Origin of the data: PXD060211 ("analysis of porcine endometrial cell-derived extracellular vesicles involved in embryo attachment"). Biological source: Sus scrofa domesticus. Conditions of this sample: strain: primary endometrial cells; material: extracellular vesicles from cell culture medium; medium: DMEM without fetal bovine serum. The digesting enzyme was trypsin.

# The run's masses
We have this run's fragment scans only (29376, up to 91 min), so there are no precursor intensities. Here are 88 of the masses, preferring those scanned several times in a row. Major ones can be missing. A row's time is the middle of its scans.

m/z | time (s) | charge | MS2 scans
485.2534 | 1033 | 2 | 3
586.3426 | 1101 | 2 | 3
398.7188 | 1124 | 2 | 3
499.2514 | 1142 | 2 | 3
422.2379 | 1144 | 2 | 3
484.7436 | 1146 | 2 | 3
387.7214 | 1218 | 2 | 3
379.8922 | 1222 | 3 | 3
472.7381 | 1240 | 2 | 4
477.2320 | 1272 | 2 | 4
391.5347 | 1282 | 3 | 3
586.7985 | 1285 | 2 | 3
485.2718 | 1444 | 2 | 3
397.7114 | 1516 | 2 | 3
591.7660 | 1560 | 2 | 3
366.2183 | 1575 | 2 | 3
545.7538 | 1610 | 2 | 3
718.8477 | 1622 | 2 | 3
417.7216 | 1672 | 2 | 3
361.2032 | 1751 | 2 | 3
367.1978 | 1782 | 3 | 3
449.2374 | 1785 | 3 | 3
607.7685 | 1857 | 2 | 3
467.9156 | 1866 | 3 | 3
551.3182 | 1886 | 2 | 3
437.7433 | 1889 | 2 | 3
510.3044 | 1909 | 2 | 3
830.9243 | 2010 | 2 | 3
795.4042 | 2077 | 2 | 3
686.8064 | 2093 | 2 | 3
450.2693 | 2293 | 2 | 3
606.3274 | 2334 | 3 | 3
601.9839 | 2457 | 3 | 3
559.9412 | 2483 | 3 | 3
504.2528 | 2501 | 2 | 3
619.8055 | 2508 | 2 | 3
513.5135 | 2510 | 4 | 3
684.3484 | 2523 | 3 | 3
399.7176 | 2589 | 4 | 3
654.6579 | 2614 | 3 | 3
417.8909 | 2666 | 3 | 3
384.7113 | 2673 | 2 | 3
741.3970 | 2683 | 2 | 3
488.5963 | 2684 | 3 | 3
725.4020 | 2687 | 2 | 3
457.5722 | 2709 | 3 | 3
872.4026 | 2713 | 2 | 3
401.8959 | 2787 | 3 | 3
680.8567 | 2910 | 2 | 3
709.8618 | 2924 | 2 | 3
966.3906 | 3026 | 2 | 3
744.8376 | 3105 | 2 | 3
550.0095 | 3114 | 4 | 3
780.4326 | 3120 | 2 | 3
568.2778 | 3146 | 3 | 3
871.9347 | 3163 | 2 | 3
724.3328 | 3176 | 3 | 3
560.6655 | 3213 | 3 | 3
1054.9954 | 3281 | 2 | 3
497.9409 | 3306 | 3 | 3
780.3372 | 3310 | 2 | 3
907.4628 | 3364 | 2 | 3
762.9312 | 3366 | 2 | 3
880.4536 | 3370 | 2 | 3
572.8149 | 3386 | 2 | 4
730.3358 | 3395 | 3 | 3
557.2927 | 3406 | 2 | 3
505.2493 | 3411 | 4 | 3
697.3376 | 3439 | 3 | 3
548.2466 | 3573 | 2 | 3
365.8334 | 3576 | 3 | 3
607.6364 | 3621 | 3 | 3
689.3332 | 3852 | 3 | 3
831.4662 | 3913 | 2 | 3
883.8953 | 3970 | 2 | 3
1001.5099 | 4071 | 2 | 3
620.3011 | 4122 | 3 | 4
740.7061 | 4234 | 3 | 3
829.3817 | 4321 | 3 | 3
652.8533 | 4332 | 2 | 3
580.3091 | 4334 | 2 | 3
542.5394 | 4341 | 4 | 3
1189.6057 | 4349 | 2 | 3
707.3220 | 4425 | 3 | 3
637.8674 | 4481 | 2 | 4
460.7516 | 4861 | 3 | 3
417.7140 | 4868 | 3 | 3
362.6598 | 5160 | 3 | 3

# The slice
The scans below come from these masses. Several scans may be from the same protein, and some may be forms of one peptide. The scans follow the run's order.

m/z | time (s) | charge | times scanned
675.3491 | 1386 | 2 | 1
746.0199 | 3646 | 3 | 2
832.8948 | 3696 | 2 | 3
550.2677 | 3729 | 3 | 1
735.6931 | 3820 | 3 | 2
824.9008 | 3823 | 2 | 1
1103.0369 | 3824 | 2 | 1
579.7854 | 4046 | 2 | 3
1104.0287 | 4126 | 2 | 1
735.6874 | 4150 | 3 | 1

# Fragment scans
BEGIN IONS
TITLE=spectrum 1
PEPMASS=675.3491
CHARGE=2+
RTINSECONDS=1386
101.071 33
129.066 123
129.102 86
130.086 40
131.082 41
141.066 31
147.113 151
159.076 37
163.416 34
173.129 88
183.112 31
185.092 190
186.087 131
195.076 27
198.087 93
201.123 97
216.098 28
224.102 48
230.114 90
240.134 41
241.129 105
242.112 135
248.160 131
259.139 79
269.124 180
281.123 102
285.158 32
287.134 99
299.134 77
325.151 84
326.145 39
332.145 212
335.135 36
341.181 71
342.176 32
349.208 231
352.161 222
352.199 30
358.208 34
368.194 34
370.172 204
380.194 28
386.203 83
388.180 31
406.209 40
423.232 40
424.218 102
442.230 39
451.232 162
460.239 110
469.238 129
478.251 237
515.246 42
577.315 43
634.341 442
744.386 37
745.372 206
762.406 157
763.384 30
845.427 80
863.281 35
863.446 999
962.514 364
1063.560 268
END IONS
Peak annotations: y1 +K (147.11) | y2 +T (248.16) | y3 +T (349.21) | y4 +E (478.25) | y5 +V (577.32) | y6 +G (634.34) | y7 +Q (762.41) | y8 +T (863.45) | y9 +V (962.51) | y10 +T (1063.56) | b2 +AG (129.07) | b3 +G (186.09) | b4 +T (287.13) | b5 +T (388.18) | y1-H2O (129.10) | y1-NH3 (130.09) | y4-H2O (460.24) | y7-H2O (744.39) | y7-NH3 (745.37) | y8-H2O (845.43) | b4-H2O (269.12) | b5-H2O (370.17) | b6-H2O (469.24) | a2 (101.07) | a4 (259.14) | internal-GT-CO (131.08) | internal-GT-H2O (141.07) | internal-GT (159.08) | internal-TV-CO (173.13) | internal-TV-H2O (183.11) | internal-GGT-H2O (198.09) | internal-TV (201.12) | internal-GGT (216.10) | internal-TQ (230.11) | internal-QGV (285.16) | internal-ETT (332.15) | internal-VTQG (386.20)
Top hit: AGGTTVTQGVETTK
Reliability: very high
Other contenders: none close

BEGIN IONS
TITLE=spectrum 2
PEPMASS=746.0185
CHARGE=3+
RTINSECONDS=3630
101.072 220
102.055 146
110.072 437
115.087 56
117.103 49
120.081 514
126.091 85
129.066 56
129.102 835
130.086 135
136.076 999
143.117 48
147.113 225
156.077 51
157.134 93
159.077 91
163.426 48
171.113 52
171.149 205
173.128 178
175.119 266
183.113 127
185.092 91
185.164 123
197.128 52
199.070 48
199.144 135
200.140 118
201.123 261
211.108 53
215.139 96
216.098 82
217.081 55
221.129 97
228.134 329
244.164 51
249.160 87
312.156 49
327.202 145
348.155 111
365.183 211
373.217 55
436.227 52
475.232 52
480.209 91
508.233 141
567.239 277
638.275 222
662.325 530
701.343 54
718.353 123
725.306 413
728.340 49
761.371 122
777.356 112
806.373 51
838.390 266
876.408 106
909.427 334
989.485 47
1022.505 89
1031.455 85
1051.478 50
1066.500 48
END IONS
Peak annotations: y1 +K (147.11) | y2 +W(diox) (365.18) | y3 +D (480.21) | y4 +S (567.24) | y5 +A (638.28) | y6 +S (725.31) | y7 +L (838.39) | y8 +A (909.43) | y9 +L (1022.51) | b2 +QS (216.10) | b7 (806.37) | b10 +ASS (1051.48) | y1-H2O (129.10) | y1-NH3 (130.09) | y2-NH3 (348.16) | b2-NH3 (199.07) | a1 (101.07) | Y immonium (136.08)
Top hit: QSNNKYAASSYLALSASDW(diox)K
Reliability: high
Other contenders: none close

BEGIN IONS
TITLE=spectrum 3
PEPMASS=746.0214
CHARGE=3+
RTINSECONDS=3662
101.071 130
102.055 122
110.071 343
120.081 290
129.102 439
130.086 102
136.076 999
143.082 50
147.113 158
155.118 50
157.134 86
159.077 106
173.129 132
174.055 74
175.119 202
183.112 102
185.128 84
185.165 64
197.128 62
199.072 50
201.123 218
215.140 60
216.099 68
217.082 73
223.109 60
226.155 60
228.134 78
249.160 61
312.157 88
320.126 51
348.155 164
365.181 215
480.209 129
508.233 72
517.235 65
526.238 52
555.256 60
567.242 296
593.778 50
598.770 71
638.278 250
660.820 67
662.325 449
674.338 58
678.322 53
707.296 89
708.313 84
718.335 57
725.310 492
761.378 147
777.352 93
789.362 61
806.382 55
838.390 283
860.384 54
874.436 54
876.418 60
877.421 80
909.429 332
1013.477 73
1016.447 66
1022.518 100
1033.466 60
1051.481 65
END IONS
The same precursor as scan 2. The peaks in common include that scan's y2, y3, y4, y5, y6, y7, y8 and y9.
Peak annotations: y1 +K (147.11) | y2 +W(diox) (365.18) | y3 +D (480.21) | y4 +S (567.24) | y5 +A (638.28) | y6 +S (725.31) | y7 +L (838.39) | y8 +A (909.43) | y9 +L (1022.52) | b2 +QS (216.10) | b7 (806.38) | b8 +A (877.42) | b10 +SS (1051.48) | b10++ (526.24) | y1-H2O (129.10) | y1-NH3 (130.09) | y2-NH3 (348.16) | y6-H2O (707.30) | b2-NH3 (199.07) | b5-NH3 (555.26) | b7-NH3 (789.36) | b8-NH3 (860.38) | b10-H2O (1033.47) | b10-H2O++ (517.24) | b11-H2O++ (598.77) | a1 (101.07) | internal-AA (143.08) | internal-LA-CO (157.13) | internal-AS (159.08) | internal-LS-CO (173.13) | internal-LS-H2O (183.11) | internal-LA (185.13) | internal-LS (201.12) | Y immonium (136.08)
Top hit: QSNNKYAASSYLALSASDW(diox)K
Reliability: high
Other contenders: none close

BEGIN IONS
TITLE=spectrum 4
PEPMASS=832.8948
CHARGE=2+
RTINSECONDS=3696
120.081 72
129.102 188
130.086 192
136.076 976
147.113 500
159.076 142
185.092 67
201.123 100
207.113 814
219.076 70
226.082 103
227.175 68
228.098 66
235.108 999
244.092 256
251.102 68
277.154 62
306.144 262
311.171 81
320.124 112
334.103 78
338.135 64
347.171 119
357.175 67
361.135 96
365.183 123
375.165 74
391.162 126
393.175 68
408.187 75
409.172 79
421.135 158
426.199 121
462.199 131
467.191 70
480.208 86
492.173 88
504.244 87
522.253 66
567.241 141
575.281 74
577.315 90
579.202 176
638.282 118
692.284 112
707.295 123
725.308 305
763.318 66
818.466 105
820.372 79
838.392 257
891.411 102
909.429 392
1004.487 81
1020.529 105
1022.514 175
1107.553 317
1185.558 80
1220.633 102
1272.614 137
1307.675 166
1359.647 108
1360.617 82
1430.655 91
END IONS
Relative to scan 2, the neutral mass is about 571.26 Da lighter. Recurring here: that scan's y1, y2, y4, y5, y6, y7, y8 and y9. Shifted by that mass: scan 2's b7 to 235.11 (b2 here), b10 to 480.21 (b5 here).
Peak annotations: y1 +K (147.11) | y2 +W(diox) (365.18) | y4 +SD (567.24) | y5 +A (638.28) | y6 +S (725.31) | y7 +L (838.39) | y8 +A (909.43) | y9 +L (1022.51) | y11 +SY (1272.61) | y12 +S (1359.65) | b2 +YA (235.11) | b3 +A (306.14) | b4 +S (393.18) | b5 +S (480.21) | y1-H2O (129.10) | y1-NH3 (130.09) | y2-H2O (347.17) | y6-H2O (707.30) | y8-H2O (891.41) | b4-H2O (375.17) | b5-H2O (462.20) | a2 (207.11) | internal-AS (159.08) | internal-LS (201.12) | internal-SY (251.10) | internal-YL (277.15) | internal-SSY-H2O (320.12) | internal-DW(diox) (334.10) | internal-SSY (338.14) | internal-SASD (361.14) | internal-ASSY (409.17) | internal-SDW(diox) (421.14) | internal-ASDW(diox) (492.17) | Y immonium (136.08)
Top hit: YAASSYLALSASDW(diox)K
Reliability: high
Other contenders: none close

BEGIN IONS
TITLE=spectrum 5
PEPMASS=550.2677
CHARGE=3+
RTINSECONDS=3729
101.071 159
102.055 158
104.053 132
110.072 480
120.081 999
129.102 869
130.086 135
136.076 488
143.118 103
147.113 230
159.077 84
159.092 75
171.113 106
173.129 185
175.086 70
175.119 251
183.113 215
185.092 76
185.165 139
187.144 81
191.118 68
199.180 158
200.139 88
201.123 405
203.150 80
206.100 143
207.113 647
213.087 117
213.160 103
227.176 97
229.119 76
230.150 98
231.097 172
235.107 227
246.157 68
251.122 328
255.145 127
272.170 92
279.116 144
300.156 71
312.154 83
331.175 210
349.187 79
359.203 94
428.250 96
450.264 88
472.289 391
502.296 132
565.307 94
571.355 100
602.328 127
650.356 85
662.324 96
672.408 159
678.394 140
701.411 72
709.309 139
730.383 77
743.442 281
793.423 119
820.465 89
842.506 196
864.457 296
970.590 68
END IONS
Peak annotations: y1 +K (147.11) | y2 +W(ox) (349.19) | y6 (709.31) | b2 +YA (235.11) | y1-H2O (129.10) | y1-NH3 (130.09) | y2-H2O (331.18) | a2 (207.11) | Y immonium (136.08) | W immonium (159.09)
Top hit: YAASSYLALSASDW(ox)K
Reliability: low
Other contenders: none close

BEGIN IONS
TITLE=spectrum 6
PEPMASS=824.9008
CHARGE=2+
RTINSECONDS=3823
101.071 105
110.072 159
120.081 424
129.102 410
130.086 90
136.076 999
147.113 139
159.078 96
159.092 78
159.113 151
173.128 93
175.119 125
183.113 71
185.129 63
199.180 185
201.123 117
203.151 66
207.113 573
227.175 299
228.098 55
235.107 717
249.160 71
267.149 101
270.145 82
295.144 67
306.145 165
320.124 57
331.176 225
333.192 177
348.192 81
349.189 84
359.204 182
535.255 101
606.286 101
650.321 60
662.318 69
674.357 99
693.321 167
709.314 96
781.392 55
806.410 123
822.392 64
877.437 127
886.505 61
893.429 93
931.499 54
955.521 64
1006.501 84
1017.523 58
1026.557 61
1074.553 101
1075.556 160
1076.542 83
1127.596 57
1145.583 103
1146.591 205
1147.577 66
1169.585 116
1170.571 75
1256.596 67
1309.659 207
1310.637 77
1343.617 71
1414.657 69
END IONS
Peak annotations: no ion series assigned
Top hit: unknown

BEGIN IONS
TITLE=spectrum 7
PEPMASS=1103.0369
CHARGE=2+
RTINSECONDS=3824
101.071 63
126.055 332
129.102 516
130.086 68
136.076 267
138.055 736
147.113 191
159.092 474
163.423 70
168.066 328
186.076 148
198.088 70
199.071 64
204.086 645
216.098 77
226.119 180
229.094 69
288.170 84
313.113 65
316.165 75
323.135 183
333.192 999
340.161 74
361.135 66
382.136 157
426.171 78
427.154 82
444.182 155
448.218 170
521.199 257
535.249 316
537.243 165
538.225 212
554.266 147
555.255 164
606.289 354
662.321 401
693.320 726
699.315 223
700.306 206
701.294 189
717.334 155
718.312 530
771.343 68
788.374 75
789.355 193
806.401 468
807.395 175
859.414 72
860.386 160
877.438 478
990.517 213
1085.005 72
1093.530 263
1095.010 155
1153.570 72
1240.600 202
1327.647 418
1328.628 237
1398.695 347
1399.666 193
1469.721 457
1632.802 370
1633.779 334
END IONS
Peak annotations: y1 +K (147.11) | y2 +W (333.19) | y3 +D (448.22) | y4 +S (535.25) | y5 +A (606.29) | y6 +S (693.32) | y7 +L (806.40) | y8 +A (877.44) | y9 +L (990.52) | y13 (1398.70) | y14 +A (1469.72) | y15 +Y (1632.80) | b2 +QS (216.10) | b4 +NN (444.18) | y1-H2O (129.10) | y1-NH3 (130.09) | y2-NH3 (316.17) | b2-H2O (198.09) | b2-NH3 (199.07) | b3-NH3 (313.11) | b4-H2O (426.17) | b4-NH3 (427.15) | b5-H2O (554.27) | b5-NH3 (555.26) | b6-H2O (717.33) | b6-NH3 (718.31) | b7-H2O (788.37) | b7-NH3 (789.36) | b8-H2O (859.41) | b8-NH3 (860.39) | a1 (101.07) | precursor-H2O++ (1093.53) | internal-NN (229.09) | internal-SASD (361.14) | Y immonium (136.08) | W immonium (159.09)
Top hit: QSNNKYAASSYLALSASDWK picked at isotope +1
Reliability: very high
Other contenders: none close

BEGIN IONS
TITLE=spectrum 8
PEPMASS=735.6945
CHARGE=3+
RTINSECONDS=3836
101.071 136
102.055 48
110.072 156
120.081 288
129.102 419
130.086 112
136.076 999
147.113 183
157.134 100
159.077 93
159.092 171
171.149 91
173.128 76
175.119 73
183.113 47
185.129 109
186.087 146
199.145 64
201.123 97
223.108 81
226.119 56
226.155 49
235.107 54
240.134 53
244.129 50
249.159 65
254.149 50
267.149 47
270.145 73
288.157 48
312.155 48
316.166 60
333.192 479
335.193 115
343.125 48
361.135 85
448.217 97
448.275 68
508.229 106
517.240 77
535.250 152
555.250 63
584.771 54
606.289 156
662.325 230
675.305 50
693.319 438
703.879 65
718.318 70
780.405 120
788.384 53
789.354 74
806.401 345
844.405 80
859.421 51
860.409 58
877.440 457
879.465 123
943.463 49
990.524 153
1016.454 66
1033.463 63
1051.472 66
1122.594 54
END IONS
Peak annotations: y1 +K (147.11) | y2 +W (333.19) | y3 +D (448.22) | y4 +S (535.25) | y5 +A (606.29) | y6 +S (693.32) | y7 +L (806.40) | y8 +A (877.44) | y9 +L (990.52) | b10 (1051.47) | y1-H2O (129.10) | y1-NH3 (130.09) | y2-NH3 (316.17) | y4-H2O (517.24) | y6-H2O (675.31) | y8-NH3 (860.41) | b5-NH3 (555.25) | b6-NH3 (718.32) | b7-NH3 (789.35) | b10-H2O (1033.46) | a1 (101.07) | internal-LA-CO (157.13) | internal-AS (159.08) | internal-LS-CO (173.13) | internal-LS-H2O (183.11) | internal-LA (185.13) | internal-LS (201.12) | internal-YA (235.11) | internal-SASD (361.14) | Y immonium (136.08) | W immonium (159.09)
Top hit: QSNNKYAASSYLALSASDWK picked at isotope +1
Reliability: very high
Other contenders: none close

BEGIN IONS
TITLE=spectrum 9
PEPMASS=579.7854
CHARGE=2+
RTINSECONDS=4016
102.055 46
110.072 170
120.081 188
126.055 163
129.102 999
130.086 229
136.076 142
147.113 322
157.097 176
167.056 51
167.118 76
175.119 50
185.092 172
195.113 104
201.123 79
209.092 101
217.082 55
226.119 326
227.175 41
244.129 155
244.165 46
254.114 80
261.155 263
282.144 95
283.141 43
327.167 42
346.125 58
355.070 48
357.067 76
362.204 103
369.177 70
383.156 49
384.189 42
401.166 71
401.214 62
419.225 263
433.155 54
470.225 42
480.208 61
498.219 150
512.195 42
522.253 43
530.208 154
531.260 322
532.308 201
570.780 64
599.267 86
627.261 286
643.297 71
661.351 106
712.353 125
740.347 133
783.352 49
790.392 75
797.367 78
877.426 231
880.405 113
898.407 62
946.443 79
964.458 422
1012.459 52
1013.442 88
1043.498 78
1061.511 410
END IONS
Peak annotations: y1 +K (147.11) | y2 +N (261.16) | y3 +T (362.20) | y4 +G (419.23) | y5 +L (532.31) | y6 +E (661.35) | y7 +E (790.39) | y8 +S (877.43) | y9 +S (964.46) | y10 +P (1061.51) | y10++ (531.26) | b2 +PP (195.11) | b3 +S (282.14) | b4 +S (369.18) | b5 +E (498.22) | b6 +E (627.26) | b7 +L (740.35) | b8 +G (797.37) | b9 +T (898.41) | b10 +N (1012.46) | y1-H2O (129.10) | y1-NH3 (130.09) | y2-NH3 (244.13) | y4-H2O (401.21) | y9-H2O (946.44) | y10-H2O (1043.50) | y10-H2O++ (522.25) | b5-H2O (480.21) | b9-H2O (880.41) | a2 (167.12) | a5 (470.23) | a6 (599.27) | a7 (712.35) | precursor-H2O++ (570.78) | internal-PS-CO (157.10) | internal-PS (185.09) | internal-SE (217.08) | internal-SEE (346.13) | internal-PSSE (401.17) | internal-SSEE (433.16) | internal-PSSEE (530.21) | internal-PSSEEL (643.30) | E immonium (102.06)
Top hit: PPSSEELGTNK
Reliability: very high
Other contenders: none close

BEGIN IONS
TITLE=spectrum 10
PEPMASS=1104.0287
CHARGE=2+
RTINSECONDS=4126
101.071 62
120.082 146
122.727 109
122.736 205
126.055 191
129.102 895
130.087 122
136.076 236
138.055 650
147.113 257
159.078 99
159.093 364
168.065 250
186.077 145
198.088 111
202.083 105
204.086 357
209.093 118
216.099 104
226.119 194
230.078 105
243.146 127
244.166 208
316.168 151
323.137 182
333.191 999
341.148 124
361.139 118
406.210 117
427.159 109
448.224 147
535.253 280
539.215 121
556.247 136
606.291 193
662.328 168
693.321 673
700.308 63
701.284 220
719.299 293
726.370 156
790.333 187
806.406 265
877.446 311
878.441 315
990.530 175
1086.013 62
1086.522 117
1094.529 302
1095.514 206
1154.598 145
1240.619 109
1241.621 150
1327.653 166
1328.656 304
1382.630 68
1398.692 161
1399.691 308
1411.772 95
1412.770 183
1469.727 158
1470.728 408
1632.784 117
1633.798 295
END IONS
Peak annotations: y1 +K (147.11) | y2 +W (333.19) | y3 +D (448.22) | y4 +S (535.25) | y5 +A (606.29) | y6 +S (693.32) | y7 +L (806.41) | y8 +A (877.45) | y9 +L (990.53) | y11 +SY (1240.62) | y12 +S (1327.65) | y13 +A (1398.69) | y14 +A (1469.73) | y15 +Y (1632.78) | b2 +QS (216.10) | y1-H2O (129.10) | y1-NH3 (130.09) | y2-NH3 (316.17) | y14-H2O++ (726.37) | b2-H2O (198.09) | b4-H2O (427.16) | b5-NH3 (556.25) | b6-NH3 (719.30) | b7-NH3 (790.33) | b13-NH3 (1382.63) | a1 (101.07) | precursor-NH3++ (1094.53) | internal-AS (159.08) | internal-SN (202.08) | internal-NN(deam) (230.08) | internal-SASD (361.14) | Y immonium (136.08) | W immonium (159.09) | y11 isotope (1241.62) | y12 isotope (1328.66) | y13 isotope (1399.69) | y14 isotope (1470.73) | y15 isotope (1633.80)
Top hit: QSNN(deam)KYAASSYLALSASDWK picked at isotope +2
Reliability: low
Other contenders: QSN(deam)NKYAASSYLALSASDWK picked at isotope +2 - low

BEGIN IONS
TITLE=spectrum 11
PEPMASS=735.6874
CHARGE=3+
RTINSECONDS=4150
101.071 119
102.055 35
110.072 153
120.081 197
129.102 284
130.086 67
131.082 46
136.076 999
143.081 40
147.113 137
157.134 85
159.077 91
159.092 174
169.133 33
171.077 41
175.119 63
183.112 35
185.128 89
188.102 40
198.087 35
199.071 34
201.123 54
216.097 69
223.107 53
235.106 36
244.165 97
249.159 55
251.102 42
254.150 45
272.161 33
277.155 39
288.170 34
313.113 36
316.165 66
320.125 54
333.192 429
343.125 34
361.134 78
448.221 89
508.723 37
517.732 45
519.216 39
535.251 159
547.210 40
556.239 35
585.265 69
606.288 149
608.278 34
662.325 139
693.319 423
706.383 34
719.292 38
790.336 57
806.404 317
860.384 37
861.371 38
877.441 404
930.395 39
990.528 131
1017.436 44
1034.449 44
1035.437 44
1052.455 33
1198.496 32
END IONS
Peak annotations: y1 +K (147.11) | y2 +W (333.19) | y3 +D (448.22) | y4 +S (535.25) | y5 +A (606.29) | y6 +S (693.32) | y7 +L (806.40) | y8 +A (877.44) | y9 +L (990.53) | b2 +QS (216.10) | b10 (1052.46) | y1-H2O (129.10) | y1-NH3 (130.09) | y2-NH3 (316.17) | b2-H2O (198.09) | b2-NH3 (199.07) | b3-NH3 (313.11) | b5-NH3 (556.24) | b7-NH3 (790.34) | b8-H2O (860.38) | b8-NH3 (861.37) | b10-H2O (1034.45) | b10-NH3 (1035.44) | b10-H2O++ (517.73) | b11-NH3 (1198.50) | a1 (101.07) | a2 (188.10) | internal-AS-CO (131.08) | internal-AA (143.08) | internal-LA-CO (157.13) | internal-AS (159.08) | internal-LS-H2O (183.11) | internal-LA (185.13) | internal-LS (201.12) | internal-SY-CO (223.11) | internal-YA (235.11) | internal-YL-CO (249.16) | internal-SY (251.10) | internal-ALS-H2O (254.15) | internal-ALS (272.16) | internal-YL (277.16) | internal-SASD (361.13) | Y immonium (136.08) | W immonium (159.09)
Top hit: QSNN(deam)KYAASSYLALSASDWK
Reliability: low
Other contenders: QSN(deam)NKYAASSYLALSASDWK - low

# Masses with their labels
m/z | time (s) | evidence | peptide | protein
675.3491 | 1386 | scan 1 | AGGTTVTQGVETTK | Ig lambda chain C region (P01846)
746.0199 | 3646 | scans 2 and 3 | QSNNKYAASSYLALSASDW(diox)K | Ig lambda chain C region (P01846)
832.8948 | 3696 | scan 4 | YAASSYLALSASDW(diox)K | Ig lambda chain C region (P01846)
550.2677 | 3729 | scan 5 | YAASSYLALSASDW(ox)K (only a guess) | Ig lambda chain C region (P01846), if the peptide is right
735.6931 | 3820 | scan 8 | QSNNKYAASSYLALSASDWK picked at isotope +1 | Ig lambda chain C region (P01846)
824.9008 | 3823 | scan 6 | unknown | -
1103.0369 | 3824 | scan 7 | QSNNKYAASSYLALSASDWK picked at isotope +1 | Ig lambda chain C region (P01846)
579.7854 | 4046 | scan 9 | PPSSEELGTNK | Ig lambda chain C region (P01846)
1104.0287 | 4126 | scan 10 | QSNN(deam)KYAASSYLALSASDWK picked at isotope +2 (uncertain) | Ig lambda chain C region (P01846)
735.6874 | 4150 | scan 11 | QSNN(deam)KYAASSYLALSASDWK (site uncertain) | Ig lambda chain C region (P01846)

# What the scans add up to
- Scans 1, 2, 3, 4, 7, 8, 9, 10 and 11: 4 peptides of Ig lambda chain C region (P01846). These scans cover residues 12-22, 43-56 and 60-79 of its 105 residues. Scan 5 may belong here too.